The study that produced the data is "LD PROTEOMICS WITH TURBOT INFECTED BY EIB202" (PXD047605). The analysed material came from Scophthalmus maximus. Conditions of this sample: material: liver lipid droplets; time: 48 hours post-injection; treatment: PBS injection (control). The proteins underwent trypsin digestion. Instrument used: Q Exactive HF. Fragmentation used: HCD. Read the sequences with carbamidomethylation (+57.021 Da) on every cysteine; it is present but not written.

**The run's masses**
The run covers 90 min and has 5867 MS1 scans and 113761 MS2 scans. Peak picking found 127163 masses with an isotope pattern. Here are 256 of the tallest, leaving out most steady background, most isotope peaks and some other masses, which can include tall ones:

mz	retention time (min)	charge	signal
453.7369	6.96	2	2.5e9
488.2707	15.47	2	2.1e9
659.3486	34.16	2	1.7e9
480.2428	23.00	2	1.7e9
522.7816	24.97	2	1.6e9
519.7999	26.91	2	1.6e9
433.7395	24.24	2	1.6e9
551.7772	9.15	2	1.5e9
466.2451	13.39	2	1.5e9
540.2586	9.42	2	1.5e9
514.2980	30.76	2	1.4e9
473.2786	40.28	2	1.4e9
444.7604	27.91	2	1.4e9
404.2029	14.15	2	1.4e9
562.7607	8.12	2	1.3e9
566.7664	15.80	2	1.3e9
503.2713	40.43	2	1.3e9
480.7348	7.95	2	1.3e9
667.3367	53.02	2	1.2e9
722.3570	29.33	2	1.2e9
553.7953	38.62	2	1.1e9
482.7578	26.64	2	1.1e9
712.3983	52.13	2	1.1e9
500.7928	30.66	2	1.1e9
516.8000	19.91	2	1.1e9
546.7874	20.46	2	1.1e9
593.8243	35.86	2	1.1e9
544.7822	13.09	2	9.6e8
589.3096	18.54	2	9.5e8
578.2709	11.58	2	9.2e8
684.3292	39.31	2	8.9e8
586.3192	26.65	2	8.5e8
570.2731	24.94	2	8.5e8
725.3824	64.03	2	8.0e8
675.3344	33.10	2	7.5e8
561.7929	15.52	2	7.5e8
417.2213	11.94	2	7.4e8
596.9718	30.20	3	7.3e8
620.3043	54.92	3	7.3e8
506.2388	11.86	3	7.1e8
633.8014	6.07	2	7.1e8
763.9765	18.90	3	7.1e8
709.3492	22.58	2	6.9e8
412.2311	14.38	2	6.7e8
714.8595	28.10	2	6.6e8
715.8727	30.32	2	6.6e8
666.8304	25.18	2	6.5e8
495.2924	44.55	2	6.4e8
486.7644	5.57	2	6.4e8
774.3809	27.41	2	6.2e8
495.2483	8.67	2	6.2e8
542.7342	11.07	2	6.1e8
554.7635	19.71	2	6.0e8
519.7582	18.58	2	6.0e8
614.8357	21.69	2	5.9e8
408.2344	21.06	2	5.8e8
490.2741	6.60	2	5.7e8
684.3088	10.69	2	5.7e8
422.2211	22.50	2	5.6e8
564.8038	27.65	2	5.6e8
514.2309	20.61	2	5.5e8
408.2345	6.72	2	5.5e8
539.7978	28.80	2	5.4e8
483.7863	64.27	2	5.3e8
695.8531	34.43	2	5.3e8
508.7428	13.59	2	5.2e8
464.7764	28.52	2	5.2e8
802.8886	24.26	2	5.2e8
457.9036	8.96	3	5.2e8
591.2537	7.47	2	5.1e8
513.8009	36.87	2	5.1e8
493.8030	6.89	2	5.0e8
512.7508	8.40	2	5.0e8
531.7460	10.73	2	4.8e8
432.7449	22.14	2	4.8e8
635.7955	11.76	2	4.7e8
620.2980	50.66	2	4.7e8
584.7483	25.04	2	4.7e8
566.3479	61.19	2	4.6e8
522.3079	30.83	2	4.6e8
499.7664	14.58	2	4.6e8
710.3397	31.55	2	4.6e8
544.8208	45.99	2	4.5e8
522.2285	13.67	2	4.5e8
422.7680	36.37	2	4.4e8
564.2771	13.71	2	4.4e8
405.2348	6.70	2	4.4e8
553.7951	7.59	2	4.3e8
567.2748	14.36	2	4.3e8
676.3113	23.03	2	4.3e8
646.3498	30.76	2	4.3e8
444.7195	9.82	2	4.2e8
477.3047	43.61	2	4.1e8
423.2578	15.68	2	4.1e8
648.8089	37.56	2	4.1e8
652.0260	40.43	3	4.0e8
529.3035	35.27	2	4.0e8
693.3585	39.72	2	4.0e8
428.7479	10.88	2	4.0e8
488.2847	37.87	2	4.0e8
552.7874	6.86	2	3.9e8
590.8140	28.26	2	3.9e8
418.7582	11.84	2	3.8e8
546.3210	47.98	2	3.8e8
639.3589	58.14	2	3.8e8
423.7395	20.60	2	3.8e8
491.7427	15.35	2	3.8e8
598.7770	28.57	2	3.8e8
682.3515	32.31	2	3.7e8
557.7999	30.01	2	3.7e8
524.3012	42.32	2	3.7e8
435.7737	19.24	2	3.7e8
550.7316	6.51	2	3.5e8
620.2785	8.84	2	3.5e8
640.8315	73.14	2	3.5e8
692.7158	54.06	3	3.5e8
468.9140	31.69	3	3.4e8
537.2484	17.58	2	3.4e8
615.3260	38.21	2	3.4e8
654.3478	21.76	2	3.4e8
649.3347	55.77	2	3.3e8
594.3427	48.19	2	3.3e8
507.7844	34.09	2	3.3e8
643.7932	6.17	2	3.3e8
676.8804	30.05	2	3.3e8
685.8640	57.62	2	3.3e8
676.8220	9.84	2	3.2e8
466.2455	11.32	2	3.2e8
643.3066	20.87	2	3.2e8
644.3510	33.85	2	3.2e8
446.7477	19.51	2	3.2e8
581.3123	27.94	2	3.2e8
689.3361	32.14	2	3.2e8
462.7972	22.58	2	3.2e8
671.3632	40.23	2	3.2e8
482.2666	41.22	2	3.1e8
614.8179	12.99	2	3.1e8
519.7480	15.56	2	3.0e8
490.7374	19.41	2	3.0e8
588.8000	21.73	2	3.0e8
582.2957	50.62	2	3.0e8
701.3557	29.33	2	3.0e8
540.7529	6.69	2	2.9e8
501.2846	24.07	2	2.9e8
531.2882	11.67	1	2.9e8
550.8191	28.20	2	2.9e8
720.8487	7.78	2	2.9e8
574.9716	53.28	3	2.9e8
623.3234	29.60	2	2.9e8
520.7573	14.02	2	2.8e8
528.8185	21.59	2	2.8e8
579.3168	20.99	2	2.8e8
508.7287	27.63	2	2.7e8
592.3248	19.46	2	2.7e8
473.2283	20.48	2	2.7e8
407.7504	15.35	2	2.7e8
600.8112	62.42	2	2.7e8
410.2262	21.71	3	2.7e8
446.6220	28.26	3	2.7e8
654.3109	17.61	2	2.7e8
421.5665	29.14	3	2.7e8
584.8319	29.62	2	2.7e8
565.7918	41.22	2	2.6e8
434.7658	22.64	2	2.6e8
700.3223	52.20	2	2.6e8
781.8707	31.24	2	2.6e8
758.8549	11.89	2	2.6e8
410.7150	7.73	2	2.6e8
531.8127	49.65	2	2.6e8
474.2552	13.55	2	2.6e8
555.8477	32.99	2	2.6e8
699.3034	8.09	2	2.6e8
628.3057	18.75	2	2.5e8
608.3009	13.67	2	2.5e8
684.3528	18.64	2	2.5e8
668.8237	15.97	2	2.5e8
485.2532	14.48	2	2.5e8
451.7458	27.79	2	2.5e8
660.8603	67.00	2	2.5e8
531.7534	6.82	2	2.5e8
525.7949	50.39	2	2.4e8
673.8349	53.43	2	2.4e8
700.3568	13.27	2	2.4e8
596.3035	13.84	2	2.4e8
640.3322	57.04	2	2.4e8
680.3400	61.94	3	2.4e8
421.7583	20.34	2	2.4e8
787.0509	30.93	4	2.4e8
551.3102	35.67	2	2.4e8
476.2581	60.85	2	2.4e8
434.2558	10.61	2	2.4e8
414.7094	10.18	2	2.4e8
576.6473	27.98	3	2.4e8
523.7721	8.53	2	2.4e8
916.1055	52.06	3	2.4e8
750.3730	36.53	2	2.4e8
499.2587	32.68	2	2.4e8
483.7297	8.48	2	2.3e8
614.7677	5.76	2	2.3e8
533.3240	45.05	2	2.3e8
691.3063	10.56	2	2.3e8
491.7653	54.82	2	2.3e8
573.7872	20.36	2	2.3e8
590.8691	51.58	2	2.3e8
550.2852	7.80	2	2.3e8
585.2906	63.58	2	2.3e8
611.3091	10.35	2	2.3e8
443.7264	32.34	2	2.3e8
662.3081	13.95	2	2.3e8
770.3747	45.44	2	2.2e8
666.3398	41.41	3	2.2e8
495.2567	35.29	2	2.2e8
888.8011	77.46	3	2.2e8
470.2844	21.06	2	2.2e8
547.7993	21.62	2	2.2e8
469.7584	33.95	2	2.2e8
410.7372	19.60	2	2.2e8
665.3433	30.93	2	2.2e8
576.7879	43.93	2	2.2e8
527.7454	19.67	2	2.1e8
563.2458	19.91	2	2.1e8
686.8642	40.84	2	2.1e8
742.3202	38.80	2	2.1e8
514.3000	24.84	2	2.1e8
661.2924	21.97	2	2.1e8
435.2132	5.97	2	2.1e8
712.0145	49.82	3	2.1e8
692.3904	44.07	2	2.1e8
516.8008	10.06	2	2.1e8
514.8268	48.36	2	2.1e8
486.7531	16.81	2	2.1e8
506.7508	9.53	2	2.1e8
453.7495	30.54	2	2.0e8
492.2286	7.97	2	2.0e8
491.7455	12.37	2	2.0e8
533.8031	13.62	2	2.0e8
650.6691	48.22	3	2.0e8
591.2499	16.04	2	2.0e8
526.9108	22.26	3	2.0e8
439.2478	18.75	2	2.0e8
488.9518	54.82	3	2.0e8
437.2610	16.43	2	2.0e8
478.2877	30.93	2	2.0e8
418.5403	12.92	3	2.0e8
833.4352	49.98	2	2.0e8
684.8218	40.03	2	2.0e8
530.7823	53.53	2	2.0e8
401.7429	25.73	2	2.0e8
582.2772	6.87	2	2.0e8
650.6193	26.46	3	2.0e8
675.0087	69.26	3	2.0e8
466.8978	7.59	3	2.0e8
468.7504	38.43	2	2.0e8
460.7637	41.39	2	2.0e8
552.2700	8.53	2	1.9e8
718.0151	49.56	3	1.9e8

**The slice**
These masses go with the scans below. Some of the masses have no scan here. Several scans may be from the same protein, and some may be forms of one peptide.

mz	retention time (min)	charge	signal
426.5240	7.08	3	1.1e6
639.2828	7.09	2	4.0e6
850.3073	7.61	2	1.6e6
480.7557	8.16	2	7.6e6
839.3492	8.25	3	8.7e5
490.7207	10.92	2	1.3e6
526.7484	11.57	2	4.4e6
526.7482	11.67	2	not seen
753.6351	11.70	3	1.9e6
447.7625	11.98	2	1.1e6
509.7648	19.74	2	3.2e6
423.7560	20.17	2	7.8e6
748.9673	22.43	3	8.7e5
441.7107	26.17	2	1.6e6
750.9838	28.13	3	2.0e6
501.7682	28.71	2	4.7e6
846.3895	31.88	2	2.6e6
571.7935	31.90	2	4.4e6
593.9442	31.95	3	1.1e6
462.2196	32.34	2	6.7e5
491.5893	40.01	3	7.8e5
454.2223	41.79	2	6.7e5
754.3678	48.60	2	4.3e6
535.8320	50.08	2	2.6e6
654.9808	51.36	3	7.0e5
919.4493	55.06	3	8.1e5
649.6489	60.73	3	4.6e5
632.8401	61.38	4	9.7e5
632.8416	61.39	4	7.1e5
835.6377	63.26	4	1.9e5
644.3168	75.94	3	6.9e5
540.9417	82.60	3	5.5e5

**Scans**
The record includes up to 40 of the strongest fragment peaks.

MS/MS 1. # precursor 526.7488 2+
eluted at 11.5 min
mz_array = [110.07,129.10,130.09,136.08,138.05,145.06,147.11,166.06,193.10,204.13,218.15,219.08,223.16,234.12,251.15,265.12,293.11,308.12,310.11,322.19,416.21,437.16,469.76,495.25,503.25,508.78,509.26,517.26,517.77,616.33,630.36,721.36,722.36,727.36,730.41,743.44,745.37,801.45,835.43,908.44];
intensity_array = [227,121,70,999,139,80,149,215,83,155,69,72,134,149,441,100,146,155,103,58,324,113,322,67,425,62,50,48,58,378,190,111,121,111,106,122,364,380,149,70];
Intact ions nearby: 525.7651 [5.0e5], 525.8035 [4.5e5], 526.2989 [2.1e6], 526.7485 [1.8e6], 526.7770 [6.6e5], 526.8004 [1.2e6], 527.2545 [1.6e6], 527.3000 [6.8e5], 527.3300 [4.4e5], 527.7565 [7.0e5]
Fragment ions: y1-H2O = 129.10 | y1-NH3 = 130.09 | imm(Y) = 136.08 | b2 = 145.06 | y1 = 147.11 | y2 = 204.13 | int(YE-CO) = 265.12 | int(YE) = 293.11 | b3 = 308.12 | y4 = 416.21 | b4 = 437.16 | y5 = 503.25 | y6 = 616.33 | y7-H2O = 727.36 | y7 = 745.37 | y8 = 908.44
Best candidate: SGYEISPDGK - very strong, 99%
Probable co-eluting peptide: LHADAVNLAK (2+), giving y2 = 218.15 | b2 = 251.15 | b3 = 322.19 | b7 = 721.36 | y7 = 730.41 | y8 = 801.45

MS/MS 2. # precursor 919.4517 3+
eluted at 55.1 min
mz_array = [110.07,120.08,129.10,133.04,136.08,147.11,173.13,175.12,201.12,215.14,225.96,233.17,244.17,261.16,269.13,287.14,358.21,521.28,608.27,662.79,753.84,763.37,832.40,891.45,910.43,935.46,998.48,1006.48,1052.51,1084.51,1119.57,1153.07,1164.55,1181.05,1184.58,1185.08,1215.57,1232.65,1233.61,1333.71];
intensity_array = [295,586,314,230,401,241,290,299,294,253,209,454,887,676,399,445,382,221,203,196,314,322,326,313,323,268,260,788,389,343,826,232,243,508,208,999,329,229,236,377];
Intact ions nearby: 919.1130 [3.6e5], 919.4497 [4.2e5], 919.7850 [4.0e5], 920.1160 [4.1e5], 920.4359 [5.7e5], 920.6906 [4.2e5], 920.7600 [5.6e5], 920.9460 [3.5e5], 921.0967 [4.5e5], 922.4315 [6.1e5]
Fragment ions: imm(F) = 120.08 | y1-H2O = 129.10 | imm(C(cam)) = 133.04 | imm(Y) = 136.08 | y1 = 147.11 | int(VT-CO) = 173.13 | int(VT) = 201.12 | int(TL) = 215.14 | a2 = 233.17 | y2 = 244.17 | b2 = 261.16 | int(GQT-H2O) = 269.13 | int(GQT) = 287.14 | y3 = 358.21 | y4 = 521.28 | b11(2+) = 662.79 | b13-H2O(2+) = 753.84 | b6 = 763.37 | y7 = 891.45 | y8 = 1006.48 | y18-H2O(2+) = 1052.51 | y9 = 1119.57 | b10 = 1164.55 | y10 = 1232.65 | y11 = 1333.71
Best candidate: IFVCDKDGQTCVTLLDQELYNPK - very strong, 99%

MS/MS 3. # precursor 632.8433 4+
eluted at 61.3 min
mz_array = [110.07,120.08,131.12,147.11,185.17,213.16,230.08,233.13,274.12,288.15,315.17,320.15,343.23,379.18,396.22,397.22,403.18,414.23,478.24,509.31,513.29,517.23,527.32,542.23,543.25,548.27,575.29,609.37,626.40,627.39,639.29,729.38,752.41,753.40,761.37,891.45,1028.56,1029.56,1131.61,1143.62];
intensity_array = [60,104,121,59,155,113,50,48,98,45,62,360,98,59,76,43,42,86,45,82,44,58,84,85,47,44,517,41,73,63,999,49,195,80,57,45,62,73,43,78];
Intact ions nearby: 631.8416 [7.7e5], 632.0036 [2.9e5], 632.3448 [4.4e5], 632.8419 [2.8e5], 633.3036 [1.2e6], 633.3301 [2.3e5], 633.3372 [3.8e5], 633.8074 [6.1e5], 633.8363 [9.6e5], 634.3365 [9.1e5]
Fragment ions: imm(H) = 110.07 | y1 = 147.11 | b2 = 274.12 | y3 = 343.23 | b20(3+) = 729.38 | y21(3+) = 752.41 | y10 = 1131.61
Best candidate: ICPALDHAALVHVNSMLETIPVK - weak, 60%; alternatively anything else - weak, 40%
Probable co-eluting peptide: VLNSIVSSLDNIPYGM(+15.99)R (3+), giving b2 = 213.16 | y3 = 379.18 | b4 = 414.23 | b5 = 527.32 | y4 = 542.23 | y5 = 639.29 | b10 = 1028.56

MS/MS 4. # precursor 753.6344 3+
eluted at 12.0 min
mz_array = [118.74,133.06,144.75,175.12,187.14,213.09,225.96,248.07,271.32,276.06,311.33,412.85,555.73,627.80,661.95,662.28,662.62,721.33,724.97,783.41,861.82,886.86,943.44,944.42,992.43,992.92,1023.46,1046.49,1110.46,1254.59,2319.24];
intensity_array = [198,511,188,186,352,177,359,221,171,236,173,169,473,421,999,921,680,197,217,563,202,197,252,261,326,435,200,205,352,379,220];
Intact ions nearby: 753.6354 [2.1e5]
Fragment ions: y1 = 175.12 | a2 = 248.07 | b2 = 276.06 | y11(2+) = 627.80 | y18(3+) = 661.95 | y7 = 783.41 | y8 = 943.44 | y18(2+) = 992.43 | y18(2+) iso1 = 992.92 | y11 = 1254.59
Best candidate: DCPDGSDEEPDVCPHSTVSR - strong, 90%

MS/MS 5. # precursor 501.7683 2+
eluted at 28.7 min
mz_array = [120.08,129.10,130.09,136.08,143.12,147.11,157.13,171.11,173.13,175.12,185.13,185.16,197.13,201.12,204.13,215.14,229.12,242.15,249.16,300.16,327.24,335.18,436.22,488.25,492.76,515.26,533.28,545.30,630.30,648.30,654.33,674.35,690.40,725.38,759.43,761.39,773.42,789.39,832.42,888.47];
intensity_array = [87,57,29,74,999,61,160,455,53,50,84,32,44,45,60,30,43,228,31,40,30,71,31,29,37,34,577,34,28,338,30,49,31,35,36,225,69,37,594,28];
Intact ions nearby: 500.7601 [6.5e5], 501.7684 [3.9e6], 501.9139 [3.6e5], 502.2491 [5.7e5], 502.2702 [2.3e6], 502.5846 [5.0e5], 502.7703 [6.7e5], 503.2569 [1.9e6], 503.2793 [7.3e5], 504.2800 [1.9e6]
Fragment ions: y1-H2O = 129.10 | y1-NH3 = 130.09 | a2 = 143.12 | y1 = 147.11 | int(IA-CO) = 157.13 | b2 = 171.11 | int(IA) = 185.13 | int(LD-CO) = 201.12 | y2 = 204.13 | int(LD) = 229.12 | b3 = 242.15 | int(ALD) = 300.16 | y3 = 335.18 | y4 = 436.22 | parent-H2O(2+) = 492.76 | y5-H2O = 515.26 | y5 = 533.28 | y6-H2O = 630.30 | y6 = 648.30 | y7 = 761.39 | y8 = 832.42
Best candidate: GIALDPTMGK - very strong, 99%

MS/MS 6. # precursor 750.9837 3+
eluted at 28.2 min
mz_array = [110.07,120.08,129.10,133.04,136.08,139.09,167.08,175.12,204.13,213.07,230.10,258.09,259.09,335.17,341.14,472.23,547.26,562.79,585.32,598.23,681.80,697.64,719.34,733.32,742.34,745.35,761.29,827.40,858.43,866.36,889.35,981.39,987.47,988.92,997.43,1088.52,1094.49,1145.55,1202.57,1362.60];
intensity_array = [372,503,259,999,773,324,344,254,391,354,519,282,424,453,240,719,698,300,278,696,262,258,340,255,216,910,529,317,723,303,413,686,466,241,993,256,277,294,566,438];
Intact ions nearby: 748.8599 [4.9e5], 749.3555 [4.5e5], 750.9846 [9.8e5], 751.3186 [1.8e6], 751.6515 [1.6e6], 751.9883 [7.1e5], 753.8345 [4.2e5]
Fragment ions: imm(H) = 110.07 | y1-H2O = 129.10 | a1 = 133.04 | imm(Y) = 136.08 | y2 = 204.13 | a2 = 230.10 | b2 = 258.09 | y3 = 335.17 | int(PNE) = 341.14 | y4 = 472.23 | y5 = 585.32 | b5 = 598.23 | y12(2+) = 681.80 | y18(3+) = 697.64 | y6 = 745.35 | b6 = 761.29 | y7 = 858.43 | b7 = 889.35 | y8 = 987.47 | y17-NH3(2+) = 988.92 | y17(2+) = 997.43 | y9 = 1088.52 | y10 = 1145.55 | y11 = 1202.57 | y12 = 1362.60
Best candidate: CPPNEYQCGGTELCIHMGK - very strong, 98%

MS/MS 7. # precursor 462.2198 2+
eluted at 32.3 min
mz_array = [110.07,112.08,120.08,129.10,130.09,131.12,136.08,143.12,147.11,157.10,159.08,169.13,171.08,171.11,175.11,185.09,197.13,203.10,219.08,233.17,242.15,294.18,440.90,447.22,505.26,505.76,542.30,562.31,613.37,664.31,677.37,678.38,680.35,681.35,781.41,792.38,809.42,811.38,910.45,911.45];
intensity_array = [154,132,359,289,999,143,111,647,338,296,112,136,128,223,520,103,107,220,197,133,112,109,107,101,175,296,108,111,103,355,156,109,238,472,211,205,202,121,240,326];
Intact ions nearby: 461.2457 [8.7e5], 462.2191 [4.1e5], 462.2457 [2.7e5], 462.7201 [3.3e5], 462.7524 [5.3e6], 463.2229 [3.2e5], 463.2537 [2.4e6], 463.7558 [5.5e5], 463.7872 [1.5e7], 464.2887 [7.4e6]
Fragment ions: a2 = 219.08 | y5-CH4SO = 613.37 | y5 = 677.37
Best candidate: DMEM(+15.99)LLR - weak, 60%; alternatively anything else - weak, 40%

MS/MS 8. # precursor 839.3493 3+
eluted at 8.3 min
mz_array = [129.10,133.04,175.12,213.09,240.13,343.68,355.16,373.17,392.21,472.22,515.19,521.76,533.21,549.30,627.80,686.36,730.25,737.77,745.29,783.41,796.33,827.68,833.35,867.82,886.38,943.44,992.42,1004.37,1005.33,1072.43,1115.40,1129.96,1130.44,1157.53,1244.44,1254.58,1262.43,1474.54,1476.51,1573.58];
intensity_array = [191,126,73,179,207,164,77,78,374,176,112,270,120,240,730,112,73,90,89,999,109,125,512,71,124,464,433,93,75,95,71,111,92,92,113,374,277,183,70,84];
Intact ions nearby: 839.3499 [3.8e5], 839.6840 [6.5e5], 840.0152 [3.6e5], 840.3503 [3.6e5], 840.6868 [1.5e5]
Compared with scan 4, the neutral mass is about 257.14 Da heavier. Shared peaks include that scan's y1, y7, y8, y11, y11(2+) and y18(2+). Shifted by that mass: that scan's b2 to 533.21 (b4 here).
Fragment ions: imm(C(cam)) = 133.04 | y1 = 175.12 | int(PD) = 213.09 | b2-H2O = 240.13 | y6(2+) = 343.68 | b3-H2O = 355.16 | b3 = 373.17 | y7(2+) = 392.21 | y8(2+) = 472.22 | b4-H2O = 515.19 | y9(2+) = 521.76 | b4 = 533.21 | y5 = 549.30 | y11(2+) = 627.80 | y6 = 686.36 | b13(2+) = 737.77 | b6 = 745.29 | y7 = 783.41 | y21(3+) = 796.33 | parent-H2O(3+) = 833.35 | y16(2+) = 886.38 | y8 = 943.44 | y18(2+) = 992.42 | b9 = 1004.37 | y19(2+) = 1072.43 | b10-H2O = 1115.40 | y20(2+) = 1129.96 | y10 = 1157.53 | b11-H2O = 1244.44 | y11 = 1254.58 | b11 = 1262.43 | b13 = 1474.54 | b14 = 1573.58
Best candidate: EKDCPDGSDEEPDVCPHSTVSR - very strong, 99%

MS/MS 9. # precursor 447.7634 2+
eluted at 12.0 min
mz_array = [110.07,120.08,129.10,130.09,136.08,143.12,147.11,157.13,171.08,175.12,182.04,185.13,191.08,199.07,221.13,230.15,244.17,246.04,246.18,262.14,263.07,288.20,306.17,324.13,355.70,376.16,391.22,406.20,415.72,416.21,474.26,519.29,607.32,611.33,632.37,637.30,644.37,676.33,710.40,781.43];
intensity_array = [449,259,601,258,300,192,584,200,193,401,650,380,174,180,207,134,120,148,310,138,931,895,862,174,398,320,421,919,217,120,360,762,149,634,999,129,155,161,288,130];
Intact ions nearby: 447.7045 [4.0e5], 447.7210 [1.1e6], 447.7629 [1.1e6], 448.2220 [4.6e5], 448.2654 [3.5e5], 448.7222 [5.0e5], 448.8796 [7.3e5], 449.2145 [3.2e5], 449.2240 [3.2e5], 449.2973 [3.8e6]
Fragment ions: imm(H) = 110.07 | a2 = 157.13 | y1 = 175.12 | b2 = 185.13 | y2 = 288.20 | y5(2+) = 306.17 | int(HAD) = 324.13 | y6(2+) = 355.70 | y7(2+) = 391.22 | y4 = 474.26 | b6 = 607.32 | y5 = 611.33 | y6 = 710.40 | y7 = 781.43
Best candidate: LAVHADLR - strong, 95%
Probable co-eluting peptide: DM(+15.99)LLGSSR (2+), giving b2 = 263.07 | b3 = 376.16 | y4 = 406.20 | y5 = 519.29 | y6 = 632.37

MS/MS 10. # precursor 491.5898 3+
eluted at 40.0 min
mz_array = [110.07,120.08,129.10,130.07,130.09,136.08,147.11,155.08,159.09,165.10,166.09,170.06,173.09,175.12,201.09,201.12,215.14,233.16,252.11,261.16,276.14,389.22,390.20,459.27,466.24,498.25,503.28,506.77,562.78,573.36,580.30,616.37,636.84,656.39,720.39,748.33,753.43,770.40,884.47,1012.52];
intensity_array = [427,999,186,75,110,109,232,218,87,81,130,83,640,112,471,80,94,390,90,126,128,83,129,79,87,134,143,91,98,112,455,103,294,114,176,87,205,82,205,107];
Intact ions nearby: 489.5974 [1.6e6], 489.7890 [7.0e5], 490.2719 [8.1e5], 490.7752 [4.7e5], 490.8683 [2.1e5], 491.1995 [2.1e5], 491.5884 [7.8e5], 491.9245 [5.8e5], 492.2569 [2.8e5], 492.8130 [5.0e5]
Fragment ions: imm(H) = 110.07 | imm(F) = 120.08 | y1-H2O = 129.10 | y1-NH3 = 130.09 | y1 = 147.11 | a2 = 173.09 | b2 = 201.09 | int(IF-CO) = 233.16 | int(IF) = 261.16 | int(FQ) = 276.14 | int(IFQ) = 389.22 | y3 = 390.20 | y8-NH3(2+) = 498.25 | y4 = 503.28 | y8(2+) = 506.77 | y9(2+) = 580.30 | y5 = 616.37 | y10(2+) = 636.84 | y6 = 753.43 | y7 = 884.47 | y8 = 1012.52
Best candidate: AEIFQMHIINEK - very strong, 99%

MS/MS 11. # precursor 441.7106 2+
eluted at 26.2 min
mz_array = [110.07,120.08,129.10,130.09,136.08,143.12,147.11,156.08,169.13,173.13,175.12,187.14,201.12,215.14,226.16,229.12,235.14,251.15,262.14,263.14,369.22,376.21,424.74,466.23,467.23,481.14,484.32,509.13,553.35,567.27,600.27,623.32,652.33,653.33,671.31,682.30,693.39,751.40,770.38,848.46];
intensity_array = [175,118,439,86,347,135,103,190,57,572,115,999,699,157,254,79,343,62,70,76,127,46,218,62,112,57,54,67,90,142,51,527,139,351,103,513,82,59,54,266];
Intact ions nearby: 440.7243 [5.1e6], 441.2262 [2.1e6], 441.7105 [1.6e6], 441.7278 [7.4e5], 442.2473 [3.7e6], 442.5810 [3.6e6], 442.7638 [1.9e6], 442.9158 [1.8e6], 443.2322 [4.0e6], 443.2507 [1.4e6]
Fragment ions: imm(F) = 120.08 | a2 = 173.13 | y1 = 175.12 | b2 = 201.12 | y4 = 567.27 | y5 = 682.30
Best candidate: SLDMNFR - strong, 95%

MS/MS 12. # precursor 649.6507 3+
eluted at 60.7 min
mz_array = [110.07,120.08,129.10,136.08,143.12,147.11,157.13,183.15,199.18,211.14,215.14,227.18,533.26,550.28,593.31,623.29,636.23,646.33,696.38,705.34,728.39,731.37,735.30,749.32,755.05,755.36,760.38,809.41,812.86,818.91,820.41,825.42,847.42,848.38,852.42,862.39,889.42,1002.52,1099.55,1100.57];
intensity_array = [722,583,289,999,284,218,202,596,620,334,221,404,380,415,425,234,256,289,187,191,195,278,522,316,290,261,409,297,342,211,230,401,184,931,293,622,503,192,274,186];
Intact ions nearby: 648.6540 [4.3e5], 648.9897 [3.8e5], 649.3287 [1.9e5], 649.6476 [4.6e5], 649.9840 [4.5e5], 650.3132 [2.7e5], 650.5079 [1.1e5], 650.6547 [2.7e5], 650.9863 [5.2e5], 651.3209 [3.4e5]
Fragment ions: imm(Y) = 136.08 | y4 = 533.26 | y9(2+) = 550.28 | int(PDEYM) = 636.23 | y5 = 646.33 | y6-CH4SO = 696.38 | b6 = 735.30 | int(PDEYMI) = 749.32 | y6 = 760.38 | y7-CH4SO = 825.42 | b7 = 848.38 | y7 = 889.42 | y8 = 1002.52 | y9 = 1099.55
Best candidate: VPDEYMIPIENLM(+15.99)NPR - strong, 90%

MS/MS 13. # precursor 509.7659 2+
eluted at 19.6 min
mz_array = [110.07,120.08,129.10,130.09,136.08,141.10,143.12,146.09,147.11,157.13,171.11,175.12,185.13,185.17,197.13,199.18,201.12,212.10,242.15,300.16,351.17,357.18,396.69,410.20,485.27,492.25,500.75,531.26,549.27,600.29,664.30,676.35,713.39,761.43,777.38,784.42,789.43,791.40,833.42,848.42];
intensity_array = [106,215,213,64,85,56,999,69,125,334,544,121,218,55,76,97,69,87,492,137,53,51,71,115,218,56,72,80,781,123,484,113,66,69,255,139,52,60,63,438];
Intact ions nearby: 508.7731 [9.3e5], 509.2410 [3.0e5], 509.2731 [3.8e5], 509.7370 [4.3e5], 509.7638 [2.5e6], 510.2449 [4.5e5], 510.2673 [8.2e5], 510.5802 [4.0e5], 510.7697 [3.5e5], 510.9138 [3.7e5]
Against scan 5, this peptide measures about 16.00 Da heavier. The peaks in common include scan 5's b2, b3 and y1. Shifted by that mass: that scan's y3 to 351.17, y5 to 549.27, y6 to 664.30, y7 to 777.38, y8 to 848.42.
Fragment ions: y1-H2O = 129.10 | y1-NH3 = 130.09 | a2 = 143.12 | y1 = 147.11 | int(IA-CO) = 157.13 | b2 = 171.11 | int(IA) = 185.13 | b3 = 242.15 | int(ALD) = 300.16 | y3 = 351.17 | y5-CH4SO = 485.27 | y5-H2O = 531.26 | y5 = 549.27 | y6-CH4SO = 600.29 | y6 = 664.30 | y7 = 777.38 | y8-CH4SO = 784.42 | y8 = 848.42
Best candidate: GIALDPTM(+15.99)GK - very strong, 99%

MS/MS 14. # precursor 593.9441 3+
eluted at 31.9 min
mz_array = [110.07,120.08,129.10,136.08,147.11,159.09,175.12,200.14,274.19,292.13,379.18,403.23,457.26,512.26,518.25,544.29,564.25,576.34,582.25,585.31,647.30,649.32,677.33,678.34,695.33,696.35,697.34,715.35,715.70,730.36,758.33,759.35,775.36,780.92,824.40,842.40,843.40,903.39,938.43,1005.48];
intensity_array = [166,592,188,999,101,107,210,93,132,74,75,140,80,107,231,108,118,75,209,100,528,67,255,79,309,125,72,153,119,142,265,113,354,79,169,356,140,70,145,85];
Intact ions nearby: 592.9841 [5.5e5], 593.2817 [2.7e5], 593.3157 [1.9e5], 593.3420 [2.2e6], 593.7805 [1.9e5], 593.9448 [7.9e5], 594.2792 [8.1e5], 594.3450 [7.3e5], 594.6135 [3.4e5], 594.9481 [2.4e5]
Fragment ions: imm(H) = 110.07 | imm(F) = 120.08 | imm(Y) = 136.08 | y1 = 175.12 | y2 = 274.19 | y6-H2O(2+) = 379.18 | y3 = 403.23 | y4 = 518.25 | b5-H2O = 564.25 | b5 = 582.25 | y5 = 647.30 | b6-H2O = 677.33 | b6 = 695.33 | y6-NH3 = 758.33 | y6 = 775.36 | b7-H2O = 824.40 | b7 = 842.40 | y7 = 938.43 | b8 = 1005.48
Best candidate: ETVHDIFYQEDEVR - very strong, 99%

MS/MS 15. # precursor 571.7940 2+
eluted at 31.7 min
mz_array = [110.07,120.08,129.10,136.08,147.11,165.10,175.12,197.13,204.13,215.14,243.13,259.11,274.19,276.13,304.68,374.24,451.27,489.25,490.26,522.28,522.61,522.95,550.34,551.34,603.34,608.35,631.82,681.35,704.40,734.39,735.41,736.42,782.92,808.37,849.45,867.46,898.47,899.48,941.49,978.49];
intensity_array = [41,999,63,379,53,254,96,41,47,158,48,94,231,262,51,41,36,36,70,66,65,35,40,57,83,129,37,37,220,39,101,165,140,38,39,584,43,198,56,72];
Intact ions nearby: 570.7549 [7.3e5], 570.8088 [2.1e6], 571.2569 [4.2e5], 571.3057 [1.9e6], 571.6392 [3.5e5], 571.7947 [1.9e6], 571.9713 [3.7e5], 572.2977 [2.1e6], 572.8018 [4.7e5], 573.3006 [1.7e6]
Fragment ions: imm(F) = 120.08 | imm(Y) = 136.08 | y1 = 175.12 | int(TI-H2O) = 197.13 | int(TI) = 215.14 | b2-NH3 = 259.11 | y2 = 274.19 | b2 = 276.13 | y8-H2O(2+) = 489.25 | y4 = 490.26 | y5 = 603.34 | y6 = 704.40 | y7-H2O = 849.45 | y7 = 867.46 | y8-NH3 = 978.49
Best candidate: FQYTITDVR - very strong, 99%
Probable co-eluting peptide: ELYGQVLYR (2+), giving b2 = 243.13 | y3 = 451.27 | y4 = 550.34 | y6 = 735.41 | y7 = 898.47

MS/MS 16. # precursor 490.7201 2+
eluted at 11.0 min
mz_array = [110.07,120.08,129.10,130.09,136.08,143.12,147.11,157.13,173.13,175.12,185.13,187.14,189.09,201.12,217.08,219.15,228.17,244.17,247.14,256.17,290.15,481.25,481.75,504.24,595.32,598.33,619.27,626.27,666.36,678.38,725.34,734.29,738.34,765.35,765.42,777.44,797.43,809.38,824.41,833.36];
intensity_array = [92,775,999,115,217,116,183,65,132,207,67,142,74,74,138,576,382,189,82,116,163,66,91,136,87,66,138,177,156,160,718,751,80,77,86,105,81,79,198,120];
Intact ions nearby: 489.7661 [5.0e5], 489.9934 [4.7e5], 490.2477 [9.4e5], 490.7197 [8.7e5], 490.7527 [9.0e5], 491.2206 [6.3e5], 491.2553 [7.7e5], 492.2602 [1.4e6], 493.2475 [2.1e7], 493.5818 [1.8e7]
Fragment ions: imm(F) = 120.08 | y1 = 175.12 | a2 = 219.15 | b2 = 247.14 | y2 = 290.15 | y4 = 504.24 | y5 = 619.27 | y6 = 734.29 | y7 = 833.36
Best candidate: FVDDVDDR - very strong, 99%

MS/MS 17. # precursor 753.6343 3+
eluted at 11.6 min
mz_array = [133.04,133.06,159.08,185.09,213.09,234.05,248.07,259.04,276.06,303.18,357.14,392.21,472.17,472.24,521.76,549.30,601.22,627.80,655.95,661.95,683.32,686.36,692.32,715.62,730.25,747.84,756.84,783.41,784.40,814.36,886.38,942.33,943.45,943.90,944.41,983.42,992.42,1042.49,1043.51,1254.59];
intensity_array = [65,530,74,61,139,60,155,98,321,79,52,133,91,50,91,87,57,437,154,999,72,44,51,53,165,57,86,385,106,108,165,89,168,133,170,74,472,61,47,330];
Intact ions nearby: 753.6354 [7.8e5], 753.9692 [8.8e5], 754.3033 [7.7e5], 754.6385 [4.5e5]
Same precursor as scan 4 and at about the same time. The peaks in common include scan 4's b2, y7, y8, y11, y11(2+), y18(2+) and y18(3+).
Fragment ions: imm(C(cam)) = 133.04 | int(PD-CO) = 185.09 | int(PD) = 213.09 | a2 = 248.07 | b2 = 276.06 | int(PDGS) = 357.14 | y7(2+) = 392.21 | int(PDGSD) = 472.17 | y9(2+) = 521.76 | y5 = 549.30 | int(PDGSDE) = 601.22 | y11(2+) = 627.80 | y18(3+) = 661.95 | y12-H2O(2+) = 683.32 | y6 = 686.36 | y12(2+) = 692.32 | y13-H2O(2+) = 747.84 | y13(2+) = 756.84 | y7 = 783.41 | y14(2+) = 814.36 | y16(2+) = 886.38 | y8 = 943.45 | y17(2+) = 943.90 | y18-H2O(2+) = 983.42 | y18(2+) = 992.42 | y11 = 1254.59
Best candidate: DCPDGSDEEPDVCPHSTVSR - very strong, 99%

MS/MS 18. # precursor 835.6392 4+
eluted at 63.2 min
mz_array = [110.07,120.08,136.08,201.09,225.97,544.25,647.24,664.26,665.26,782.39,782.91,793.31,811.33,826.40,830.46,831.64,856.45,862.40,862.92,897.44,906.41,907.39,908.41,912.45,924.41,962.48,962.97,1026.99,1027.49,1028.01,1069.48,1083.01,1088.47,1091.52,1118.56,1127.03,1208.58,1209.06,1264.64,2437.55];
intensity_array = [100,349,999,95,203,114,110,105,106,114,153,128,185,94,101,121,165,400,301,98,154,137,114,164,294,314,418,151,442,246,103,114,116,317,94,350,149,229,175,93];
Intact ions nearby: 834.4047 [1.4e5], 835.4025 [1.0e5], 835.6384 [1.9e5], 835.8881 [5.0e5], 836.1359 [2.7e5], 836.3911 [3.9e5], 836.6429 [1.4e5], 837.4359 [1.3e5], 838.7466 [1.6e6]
Fragment ions: imm(H) = 110.07 | imm(F) = 120.08 | imm(Y) = 136.08 | int(AE) = 201.09 | b6-NH3 = 647.24 | b6 = 664.26 | y14(2+) = 782.39 | b7-H2O = 793.31 | b7 = 811.33 | y8 = 856.45 | y15(2+) = 862.40 | b8-H2O = 906.41 | b8-NH3 = 907.39 | b8 = 924.41 | y17(2+) = 962.48 | y18(2+) = 1026.99 | b9-H2O = 1069.48 | y19-NH3(2+) = 1083.01 | y19(2+) = 1091.52 | y20(2+) = 1127.03 | y21(2+) = 1208.58 | y12 = 1264.64
Best candidate: QTTAM(+15.99)DFLYAEETVCWIHVGDSPSSTHLK - strong, 90%

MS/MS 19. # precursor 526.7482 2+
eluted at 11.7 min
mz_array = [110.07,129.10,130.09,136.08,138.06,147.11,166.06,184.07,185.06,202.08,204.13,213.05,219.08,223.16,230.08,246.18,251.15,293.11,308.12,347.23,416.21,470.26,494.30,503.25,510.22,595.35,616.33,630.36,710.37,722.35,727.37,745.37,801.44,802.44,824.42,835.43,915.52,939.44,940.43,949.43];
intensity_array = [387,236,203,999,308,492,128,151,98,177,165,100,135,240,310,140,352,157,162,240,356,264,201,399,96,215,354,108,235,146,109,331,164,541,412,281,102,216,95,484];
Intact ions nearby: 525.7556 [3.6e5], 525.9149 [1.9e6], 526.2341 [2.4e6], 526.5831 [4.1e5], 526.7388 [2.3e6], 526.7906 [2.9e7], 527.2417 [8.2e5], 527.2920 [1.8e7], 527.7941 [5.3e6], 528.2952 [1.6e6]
The same precursor as scan 1 and at about the same time. Shared peaks include scan 1's b3, y1, y2, y4, y5, y6 and y7.
Fragment ions: y1-H2O = 129.10 | y1-NH3 = 130.09 | imm(Y) = 136.08 | y1 = 147.11 | y2 = 204.13 | b3 = 308.12 | y4 = 416.21 | y5 = 503.25 | y6 = 616.33 | y7 = 745.37
Best candidate: SGYEISPDGK - very strong, 99%

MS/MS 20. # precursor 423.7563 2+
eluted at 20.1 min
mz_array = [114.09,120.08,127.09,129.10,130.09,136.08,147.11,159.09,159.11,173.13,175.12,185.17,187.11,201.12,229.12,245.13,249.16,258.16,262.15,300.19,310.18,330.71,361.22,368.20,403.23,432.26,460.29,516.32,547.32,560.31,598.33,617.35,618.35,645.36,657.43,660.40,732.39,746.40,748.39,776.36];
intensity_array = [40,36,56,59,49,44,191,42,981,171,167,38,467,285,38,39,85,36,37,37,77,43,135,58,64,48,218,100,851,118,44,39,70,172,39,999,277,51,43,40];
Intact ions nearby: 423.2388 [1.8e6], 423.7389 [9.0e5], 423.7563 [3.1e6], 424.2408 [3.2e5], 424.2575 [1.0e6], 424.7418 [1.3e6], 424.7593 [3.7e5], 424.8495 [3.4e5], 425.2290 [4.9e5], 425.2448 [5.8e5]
Fragment ions: a2 = 159.11 | int(SL-CO) = 173.13 | y1 = 175.12 | b2 = 187.11 | int(SL) = 201.12 | b3 = 300.19 | y6(2+) = 330.71 | y4 = 460.29 | y5 = 547.32 | y6 = 660.40
Best candidate: VSLSTLAR - weak, 55%; alternatively anything else - weak, 45%

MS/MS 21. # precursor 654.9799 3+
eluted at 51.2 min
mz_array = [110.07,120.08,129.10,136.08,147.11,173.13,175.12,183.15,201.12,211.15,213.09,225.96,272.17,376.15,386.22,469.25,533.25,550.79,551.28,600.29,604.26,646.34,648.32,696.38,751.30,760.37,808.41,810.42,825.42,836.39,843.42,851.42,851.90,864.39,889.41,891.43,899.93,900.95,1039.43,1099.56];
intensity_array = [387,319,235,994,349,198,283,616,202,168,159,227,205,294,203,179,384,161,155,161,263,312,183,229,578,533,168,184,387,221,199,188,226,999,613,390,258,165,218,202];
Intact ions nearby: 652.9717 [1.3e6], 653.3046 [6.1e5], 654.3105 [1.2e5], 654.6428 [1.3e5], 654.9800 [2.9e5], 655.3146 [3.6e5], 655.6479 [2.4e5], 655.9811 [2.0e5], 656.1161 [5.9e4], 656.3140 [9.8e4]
Relative to scan 12, the neutral mass is about 15.99 Da heavier. The peaks in common include scan 12's y4, y5, y6, y7 and y9. Moved by the same mass: scan 12's b6 to 751.30, b7 to 864.39.
Fragment ions: imm(Y) = 136.08 | y1 = 175.12 | int(IP-CO) = 183.15 | int(IP) = 211.15 | int(PD) = 213.09 | y2 = 272.17 | y3 = 386.22 | y4-CH4SO = 469.25 | y4 = 533.25 | b5 = 604.26 | y5 = 646.34 | y6-CH4SO = 696.38 | b6 = 751.30 | y6 = 760.37 | y7-CH4SO = 825.42 | a7 = 836.39 | b7 = 864.39 | y7 = 889.41 | y9 = 1099.56
Best candidate: VPDEYM(+15.99)IPIENLM(+15.99)NPR - very strong, 99%

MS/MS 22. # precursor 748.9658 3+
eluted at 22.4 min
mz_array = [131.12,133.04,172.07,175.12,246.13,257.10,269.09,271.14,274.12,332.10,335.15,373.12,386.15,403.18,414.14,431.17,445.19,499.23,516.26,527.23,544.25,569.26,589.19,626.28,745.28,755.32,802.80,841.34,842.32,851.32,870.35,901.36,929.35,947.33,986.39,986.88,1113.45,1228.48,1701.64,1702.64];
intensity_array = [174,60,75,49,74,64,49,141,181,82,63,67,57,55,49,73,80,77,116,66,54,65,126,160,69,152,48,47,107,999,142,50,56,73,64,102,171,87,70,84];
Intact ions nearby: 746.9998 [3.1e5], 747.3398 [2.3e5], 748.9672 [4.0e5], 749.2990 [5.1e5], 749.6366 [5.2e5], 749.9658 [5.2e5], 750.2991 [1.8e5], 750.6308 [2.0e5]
Fragment ions: imm(C(cam)) = 133.04 | int(NG) = 172.07 | y1 = 175.12 | a2 = 246.13 | int(NGV) = 271.14 | b2 = 274.12 | int(CNG) = 332.10 | y2 = 335.15 | int(PDC) = 373.12 | int(CNGV) = 431.17 | b4 = 445.19 | a5 = 516.26 | b5-NH3 = 527.23 | b5 = 544.25 | y4 = 569.26 | int(PDCTD) = 589.19 | y5 = 626.28 | y12(2+) = 745.28 | y6 = 755.32 | y13(2+) = 802.80 | y14-H2O(2+) = 842.32 | y14(2+) = 851.32 | y7 = 870.35 | y17(2+) = 986.39 | y17(2+) iso1 = 986.88 | y9 = 1113.45 | y10 = 1228.48 | y14 = 1701.64 | y14 iso1 = 1702.64
Best candidate: LCNGVPDCTDGWDEGPHCR - very strong, 99%

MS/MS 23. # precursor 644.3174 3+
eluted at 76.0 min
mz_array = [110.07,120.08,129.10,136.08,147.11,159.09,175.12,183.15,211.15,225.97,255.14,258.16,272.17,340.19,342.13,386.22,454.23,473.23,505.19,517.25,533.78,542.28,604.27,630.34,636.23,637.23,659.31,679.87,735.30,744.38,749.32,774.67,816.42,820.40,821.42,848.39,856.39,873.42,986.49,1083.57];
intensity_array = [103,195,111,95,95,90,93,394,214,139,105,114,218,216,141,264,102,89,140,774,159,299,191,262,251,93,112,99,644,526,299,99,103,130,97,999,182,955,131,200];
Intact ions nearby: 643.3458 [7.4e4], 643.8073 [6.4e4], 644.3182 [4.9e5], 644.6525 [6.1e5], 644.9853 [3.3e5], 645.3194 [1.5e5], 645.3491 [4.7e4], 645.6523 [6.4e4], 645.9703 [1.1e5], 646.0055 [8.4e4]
Relative to scan 12, this peptide measures about 16.00 Da lighter. Recurring here: that scan's b6 and b7. Moved by the same mass: that scan's y4 to 517.25, y5 to 630.34, y6 to 744.38, y7 to 873.42, y9 to 1083.57.
Fragment ions: imm(Y) = 136.08 | y1 = 175.12 | int(IP-CO) = 183.15 | int(IP) = 211.15 | y2-NH3 = 255.14 | y2 = 272.17 | int(PIE) = 340.19 | int(PDE) = 342.13 | y3 = 386.22 | int(PIEN) = 454.23 | int(PDEY) = 505.19 | y4 = 517.25 | y9-NH3(2+) = 533.78 | y9(2+) = 542.28 | b5 = 604.27 | y5 = 630.34 | int(PDEYM) = 636.23 | b6 = 735.30 | y6 = 744.38 | int(PDEYMI) = 749.32 | b7 = 848.39 | y7-NH3 = 856.39 | y7 = 873.42 | y9 = 1083.57
Best candidate: VPDEYMIPIENLMNPR - very strong, 99%

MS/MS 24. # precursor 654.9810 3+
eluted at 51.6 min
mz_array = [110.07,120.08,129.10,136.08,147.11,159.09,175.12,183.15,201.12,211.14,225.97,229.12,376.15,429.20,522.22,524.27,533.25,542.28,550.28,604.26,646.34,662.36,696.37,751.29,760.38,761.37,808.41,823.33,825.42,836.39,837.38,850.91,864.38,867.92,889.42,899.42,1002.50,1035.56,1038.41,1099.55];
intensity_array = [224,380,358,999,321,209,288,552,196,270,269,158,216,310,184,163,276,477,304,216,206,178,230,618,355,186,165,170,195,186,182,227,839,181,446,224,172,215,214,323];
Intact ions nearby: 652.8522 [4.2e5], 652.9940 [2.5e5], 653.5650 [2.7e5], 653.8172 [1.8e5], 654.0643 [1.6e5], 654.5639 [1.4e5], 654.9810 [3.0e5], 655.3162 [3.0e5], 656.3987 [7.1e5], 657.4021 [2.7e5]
The same precursor as scan 21 and at about the same time. The peaks in common include scan 21's b6, b7, y1, y4, y5, y6, y7 and y9.
Fragment ions: imm(Y) = 136.08 | y1 = 175.12 | int(IP-CO) = 183.15 | int(IP) = 211.14 | y4 = 533.25 | y9(2+) = 550.28 | b5 = 604.26 | y5 = 646.34 | b6 = 751.29 | y6 = 760.38 | y7-CH4SO = 825.42 | b7 = 864.38 | y7 = 889.42 | y8 = 1002.50 | y9-CH4SO = 1035.56 | y9 = 1099.55
Best candidate: VPDEYM(+15.99)IPIENLM(+15.99)NPR - very strong, 99%

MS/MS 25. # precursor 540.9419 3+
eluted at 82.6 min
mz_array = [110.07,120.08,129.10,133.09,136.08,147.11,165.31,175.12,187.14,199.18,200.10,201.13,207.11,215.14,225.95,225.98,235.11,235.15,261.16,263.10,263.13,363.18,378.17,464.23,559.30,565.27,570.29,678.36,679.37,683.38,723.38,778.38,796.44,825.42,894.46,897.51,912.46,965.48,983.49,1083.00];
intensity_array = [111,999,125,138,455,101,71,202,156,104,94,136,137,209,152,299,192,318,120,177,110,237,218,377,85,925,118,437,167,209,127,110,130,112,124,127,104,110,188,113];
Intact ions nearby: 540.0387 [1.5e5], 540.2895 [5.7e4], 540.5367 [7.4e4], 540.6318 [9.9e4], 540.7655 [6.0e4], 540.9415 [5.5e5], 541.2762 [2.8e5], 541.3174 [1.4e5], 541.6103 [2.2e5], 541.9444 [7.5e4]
Fragment ions: imm(F) = 120.08 | imm(Y) = 136.08 | y1 = 175.12 | int(LT-CO) = 187.14 | int(LT) = 215.14 | a2 = 235.15 | int(FL) = 261.16 | int(DF) = 263.10 | b2 = 263.13 | y3 = 363.18 | b3 = 378.17 | y4 = 464.23 | y5 = 565.27 | y6 = 678.36 | b7-H2O = 778.38 | y7 = 825.42 | y8-H2O = 894.46 | y8 = 912.46 | y9-H2O = 965.48 | y9 = 983.49
Best candidate: VYDFLASFLTTGMR - very strong, 99%

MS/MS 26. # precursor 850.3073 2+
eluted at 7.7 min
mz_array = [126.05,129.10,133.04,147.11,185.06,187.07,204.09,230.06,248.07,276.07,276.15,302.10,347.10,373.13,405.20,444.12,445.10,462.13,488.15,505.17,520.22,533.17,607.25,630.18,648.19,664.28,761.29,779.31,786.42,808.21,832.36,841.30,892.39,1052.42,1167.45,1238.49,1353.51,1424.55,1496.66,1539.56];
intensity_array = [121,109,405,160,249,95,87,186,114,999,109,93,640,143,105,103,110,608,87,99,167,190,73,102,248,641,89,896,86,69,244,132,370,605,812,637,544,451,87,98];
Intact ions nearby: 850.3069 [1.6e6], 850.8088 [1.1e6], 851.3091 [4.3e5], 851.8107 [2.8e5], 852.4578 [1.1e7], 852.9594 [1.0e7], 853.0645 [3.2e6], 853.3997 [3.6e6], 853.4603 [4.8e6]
Fragment ions: y1-H2O = 129.10 | a1 = 133.04 | y1 = 147.11 | int(DA) = 187.07 | a2 = 248.07 | b2 = 276.07 | y2 = 276.15 | int(DAD) = 302.10 | b3 = 347.10 | y3 = 405.20 | b4-H2O = 444.12 | b4 = 462.13 | y4 = 520.22 | b5 = 533.17 | y5 = 607.25 | b6-H2O = 630.18 | b6 = 648.19 | y6 = 664.28 | y7-H2O = 761.29 | y7 = 779.31 | b7 = 808.21 | parent-H2O(2+) = 841.30 | y8 = 892.39 | y9 = 1052.42 | y10 = 1167.45 | y11 = 1238.49 | y12 = 1353.51 | y13 = 1424.55 | y14 = 1539.56
Best candidate: CDADADCIDGSDEEK - very strong, 99%

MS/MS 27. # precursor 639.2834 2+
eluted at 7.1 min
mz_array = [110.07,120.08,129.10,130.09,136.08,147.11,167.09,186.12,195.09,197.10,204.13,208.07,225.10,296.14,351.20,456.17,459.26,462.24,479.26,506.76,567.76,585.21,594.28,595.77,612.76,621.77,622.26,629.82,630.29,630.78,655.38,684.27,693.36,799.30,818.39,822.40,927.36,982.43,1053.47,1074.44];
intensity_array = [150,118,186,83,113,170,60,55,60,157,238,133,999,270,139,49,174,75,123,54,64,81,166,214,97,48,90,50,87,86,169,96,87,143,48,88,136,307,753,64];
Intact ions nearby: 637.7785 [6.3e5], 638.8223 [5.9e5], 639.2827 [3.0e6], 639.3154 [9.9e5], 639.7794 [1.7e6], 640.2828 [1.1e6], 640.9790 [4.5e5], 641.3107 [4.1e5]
Fragment ions: imm(H) = 110.07 | imm(F) = 120.08 | y1-H2O = 129.10 | y1-NH3 = 130.09 | y1 = 147.11 | y2-H2O = 186.12 | a2 = 197.10 | y2 = 204.13 | b2 = 225.10 | b3 = 296.14 | y3 = 351.20 | b4 = 456.17 | y4-NH3 = 462.24 | y4 = 479.26 | b5 = 585.21 | y10(2+) = 595.77 | b6 = 684.27 | y6 = 693.36 | b7 = 799.30 | y7 = 822.40 | b8 = 927.36 | y8 = 982.43 | y9 = 1053.47 | b9 = 1074.44
Best candidate: SHACEVDQFGK - very strong, 99%

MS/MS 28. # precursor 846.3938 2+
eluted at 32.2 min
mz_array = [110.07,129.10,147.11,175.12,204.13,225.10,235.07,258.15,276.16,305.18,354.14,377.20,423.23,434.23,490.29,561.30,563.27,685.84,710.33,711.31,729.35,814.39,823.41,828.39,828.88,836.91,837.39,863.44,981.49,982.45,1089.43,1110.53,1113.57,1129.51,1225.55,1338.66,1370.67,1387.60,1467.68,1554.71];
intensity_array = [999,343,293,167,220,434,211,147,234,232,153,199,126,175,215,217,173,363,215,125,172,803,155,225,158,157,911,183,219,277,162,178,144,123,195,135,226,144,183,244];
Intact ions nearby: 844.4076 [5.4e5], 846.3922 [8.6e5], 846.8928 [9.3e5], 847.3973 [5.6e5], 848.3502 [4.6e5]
Fragment ions: imm(H) = 110.07 | y1-H2O = 129.10 | y1 = 147.11 | y2 = 204.13 | b2 = 225.10 | y3 = 305.18 | b3 = 354.14 | y4 = 434.23 | y5 = 563.27 | y6 = 710.33 | y7 = 823.41 | parent-H2O(2+) = 837.39 | y9 = 981.49 | b9 = 982.45 | y10 = 1110.53 | b10 = 1129.51 | y11 = 1225.55 | y12 = 1338.66 | b12 = 1387.60 | y13 = 1467.68 | y14 = 1554.71
Best candidate: HSELDESALFEETGK - very strong, 99%

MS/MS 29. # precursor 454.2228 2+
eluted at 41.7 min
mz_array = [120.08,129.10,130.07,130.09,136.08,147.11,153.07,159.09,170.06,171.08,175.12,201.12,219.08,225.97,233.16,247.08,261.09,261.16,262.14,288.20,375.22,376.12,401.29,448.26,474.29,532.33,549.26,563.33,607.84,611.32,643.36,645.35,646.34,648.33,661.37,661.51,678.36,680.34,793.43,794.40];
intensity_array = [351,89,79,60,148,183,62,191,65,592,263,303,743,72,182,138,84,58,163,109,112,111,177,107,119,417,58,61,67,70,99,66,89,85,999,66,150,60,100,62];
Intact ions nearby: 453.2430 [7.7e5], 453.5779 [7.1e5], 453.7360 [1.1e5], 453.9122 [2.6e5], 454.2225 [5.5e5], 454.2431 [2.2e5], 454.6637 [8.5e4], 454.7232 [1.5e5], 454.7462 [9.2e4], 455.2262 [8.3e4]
Fragment ions: y1 = 175.12 | a2 = 219.08 | b2 = 247.08 | int(ME) = 261.09 | y2 = 288.20 | b3 = 376.12 | y3 = 401.29 | y4 = 532.33 | y5-H2O = 643.36 | y5 = 661.37
Best candidate: DMEMLLR - very strong, 99%

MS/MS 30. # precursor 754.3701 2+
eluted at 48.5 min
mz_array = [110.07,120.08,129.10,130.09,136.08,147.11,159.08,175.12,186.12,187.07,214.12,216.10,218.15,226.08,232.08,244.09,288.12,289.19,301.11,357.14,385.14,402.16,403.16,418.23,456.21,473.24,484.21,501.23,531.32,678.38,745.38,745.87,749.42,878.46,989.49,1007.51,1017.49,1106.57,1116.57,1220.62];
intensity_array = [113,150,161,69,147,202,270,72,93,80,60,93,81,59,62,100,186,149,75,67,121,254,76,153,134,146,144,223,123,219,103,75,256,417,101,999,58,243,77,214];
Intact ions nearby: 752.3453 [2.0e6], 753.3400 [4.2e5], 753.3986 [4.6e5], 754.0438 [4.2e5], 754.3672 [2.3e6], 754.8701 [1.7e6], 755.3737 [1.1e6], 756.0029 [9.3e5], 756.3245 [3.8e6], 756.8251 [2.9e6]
Fragment ions: imm(F) = 120.08 | y1-H2O = 129.10 | y1-NH3 = 130.09 | y1 = 147.11 | b2 = 159.08 | int(NV-CO) = 186.12 | int(GE) = 187.07 | int(NV) = 214.12 | int(EN-CO) = 216.10 | y2 = 218.15 | int(EN-H2O) = 226.08 | int(EN) = 244.09 | b3 = 288.12 | y3 = 289.19 | int(GEN) = 301.11 | b4-NH3 = 385.14 | b4 = 402.16 | y4 = 418.23 | a5 = 473.24 | b5-NH3 = 484.21 | b5 = 501.23 | y5 = 531.32 | y6 = 678.38 | y7 = 749.42 | y8 = 878.46 | y9-H2O = 989.49 | y9 = 1007.51 | y10 = 1106.57 | y11 = 1220.62
Best candidate: TGENVEEAFLEAAK - very strong, 99%

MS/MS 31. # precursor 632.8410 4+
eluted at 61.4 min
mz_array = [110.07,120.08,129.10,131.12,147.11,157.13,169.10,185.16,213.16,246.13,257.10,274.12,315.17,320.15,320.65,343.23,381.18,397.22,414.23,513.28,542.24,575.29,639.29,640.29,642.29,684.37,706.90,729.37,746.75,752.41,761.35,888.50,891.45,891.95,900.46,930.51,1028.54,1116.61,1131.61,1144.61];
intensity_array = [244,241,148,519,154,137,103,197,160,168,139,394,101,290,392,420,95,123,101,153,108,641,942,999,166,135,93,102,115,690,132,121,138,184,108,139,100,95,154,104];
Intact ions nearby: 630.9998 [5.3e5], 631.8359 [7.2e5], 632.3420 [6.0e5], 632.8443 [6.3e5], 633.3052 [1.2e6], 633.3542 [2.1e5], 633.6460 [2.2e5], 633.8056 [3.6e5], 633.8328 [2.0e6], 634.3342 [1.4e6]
Fragment ions: imm(H) = 110.07 | y1-H2O = 129.10 | y1 = 147.11 | a2 = 246.13 | b2 = 274.12 | y3 = 343.23 | y12(2+) = 684.37 | b20(3+) = 729.37 | y21(3+) = 752.41 | y10 = 1131.61
Best candidate: ICPALDHAALVHVNSMLETIPVK - weak, 60%; alternatively anything else - weak, 40%

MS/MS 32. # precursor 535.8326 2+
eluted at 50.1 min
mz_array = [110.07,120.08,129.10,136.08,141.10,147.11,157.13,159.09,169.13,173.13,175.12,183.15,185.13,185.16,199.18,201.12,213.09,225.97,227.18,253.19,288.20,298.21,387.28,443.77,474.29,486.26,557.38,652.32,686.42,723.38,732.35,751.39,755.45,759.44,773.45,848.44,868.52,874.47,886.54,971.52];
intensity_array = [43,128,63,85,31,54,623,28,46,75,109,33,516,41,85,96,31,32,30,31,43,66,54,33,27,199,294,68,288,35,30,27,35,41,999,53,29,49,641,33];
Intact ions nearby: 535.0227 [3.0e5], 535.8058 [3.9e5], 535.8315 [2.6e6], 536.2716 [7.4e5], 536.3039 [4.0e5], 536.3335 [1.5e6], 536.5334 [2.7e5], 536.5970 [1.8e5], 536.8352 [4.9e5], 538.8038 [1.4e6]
Fragment ions: a2 = 157.13 | int(LS-CO) = 173.13 | y1 = 175.12 | b2 = 185.13 | int(LL-CO) = 199.18 | int(LS) = 201.12 | int(LL) = 227.18 | y2 = 288.20 | b3 = 298.21 | y3 = 387.28 | y8(2+) = 443.77 | y5 = 557.38 | y6 = 686.42 | y7-H2O = 755.45 | y7 = 773.45 | y8-H2O = 868.52 | y8 = 886.54
Best candidate: ALLSEGLVLR - very strong, 99%

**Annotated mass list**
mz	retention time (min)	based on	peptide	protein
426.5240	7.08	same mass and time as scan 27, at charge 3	SHACEVDQFGK	EGF-like domain-containing protein (A0A2U9BGW7)
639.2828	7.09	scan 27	SHACEVDQFGK	EGF-like domain-containing protein (A0A2U9BGW7)
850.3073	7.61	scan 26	CDADADCIDGSDEEK	a variant or close relative of EGF-like domain-containing protein (A0A2U9BGW7)
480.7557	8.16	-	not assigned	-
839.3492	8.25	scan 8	EKDCPDGSDEEPDVCPHSTVSR	EGF-like domain-containing protein (A0A2U9BGW7)
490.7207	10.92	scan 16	FVDDVDDR	EGF-like domain-containing protein (A0A2U9BGW7)
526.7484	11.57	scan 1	SGYEISPDGK	EGF-like domain-containing protein (A0A2U9BGW7)
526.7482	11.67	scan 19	SGYEISPDGK	EGF-like domain-containing protein (A0A2U9BGW7)
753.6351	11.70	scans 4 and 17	DCPDGSDEEPDVCPHSTVSR	EGF-like domain-containing protein (A0A2U9BGW7)
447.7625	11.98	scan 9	LAVHADLR	Phospholipid transfer protein (A0A8D3A280)
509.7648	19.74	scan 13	GIALDPTM(+15.99)GK	EGF-like domain-containing protein (A0A2U9BGW7)
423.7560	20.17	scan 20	VSLSTLAR (uncertain)	a variant or close relative of EGF-like domain-containing protein (A0A2U9BGW7), if the peptide is right
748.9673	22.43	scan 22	LCNGVPDCTDGWDEGPHCR	EGF-like domain-containing protein (A0A2U9BGW7)
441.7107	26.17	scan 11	SLDMNFR	Phospholipid transfer protein (A0A8D3A280)
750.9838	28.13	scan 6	CPPNEYQCGGTELCIHMGK	EGF-like domain-containing protein (A0A2U9BGW7)
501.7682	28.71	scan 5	GIALDPTMGK	EGF-like domain-containing protein (A0A2U9BGW7)
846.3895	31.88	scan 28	HSELDESALFEETGK	mrps23
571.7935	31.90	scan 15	FQYTITDVR	Phospholipid transfer protein (A0A8D3A280)
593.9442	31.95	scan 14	ETVHDIFYQEDEVR	mrps23
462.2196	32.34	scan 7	DMEM(+15.99)LLR (uncertain)	Phospholipid transfer protein (A0A8D3A280), if the peptide is right
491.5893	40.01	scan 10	AEIFQMHIINEK	Phospholipid transfer protein (A0A8D3A280)
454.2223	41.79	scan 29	DMEMLLR	Phospholipid transfer protein (A0A8D3A280)
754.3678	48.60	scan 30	TGENVEEAFLEAAK	Ras-related protein Rab-14 (A0A6A4RL10)
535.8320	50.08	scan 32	ALLSEGLVLR	mrps23
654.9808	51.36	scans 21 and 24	VPDEYM(+15.99)IPIENLM(+15.99)NPR	EGF-like domain-containing protein (A0A2U9BGW7)
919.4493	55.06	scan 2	IFVCDKDGQTCVTLLDQELYNPK	EGF-like domain-containing protein (A0A2U9BGW7)
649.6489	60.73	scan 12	VPDEYMIPIENLM(+15.99)NPR	EGF-like domain-containing protein (A0A2U9BGW7)
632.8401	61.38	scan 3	ICPALDHAALVHVNSMLETIPVK (uncertain)	Phospholipid transfer protein (A0A8D3A280), if the peptide is right
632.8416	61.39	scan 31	ICPALDHAALVHVNSMLETIPVK (uncertain)	Phospholipid transfer protein (A0A8D3A280), if the peptide is right
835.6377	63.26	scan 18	QTTAM(+15.99)DFLYAEETVCWIHVGDSPSSTHLK	EGF-like domain-containing protein (A0A2U9BGW7)
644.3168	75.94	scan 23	VPDEYMIPIENLMNPR	EGF-like domain-containing protein (A0A2U9BGW7)
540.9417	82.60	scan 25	VYDFLASFLTTGMR	Phospholipid transfer protein (A0A8D3A280)

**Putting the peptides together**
- Scans 1, 2, 4, 5, 6, 8, 12, 13, 16, 17, 18, 19, 21, 22, 23, 24, 26 and 27: 12 peptides of EGF-like domain-containing protein (SMAX5B_014046, A0A2U9BGW7) or of its close relatives. Scan 20 may belong here too.
- Scans 9, 10, 11, 15, 25 and 29: 6 peptides of Phospholipid transfer protein (LOC118309119, A0A8D3A280). These scans cover residues 66-74, 169-182, 234-240, 288-299, 305-311 and 391-398 of its 485 residues. Scans 3, 7 and 31 may belong here too.
- Scans 14, 28 and 32: 3 peptides of Small ribosomal subunit protein mS23 (mrps23, A0A2U9AX41). These scans cover residues 61-74 and 112-136 of its 194 residues.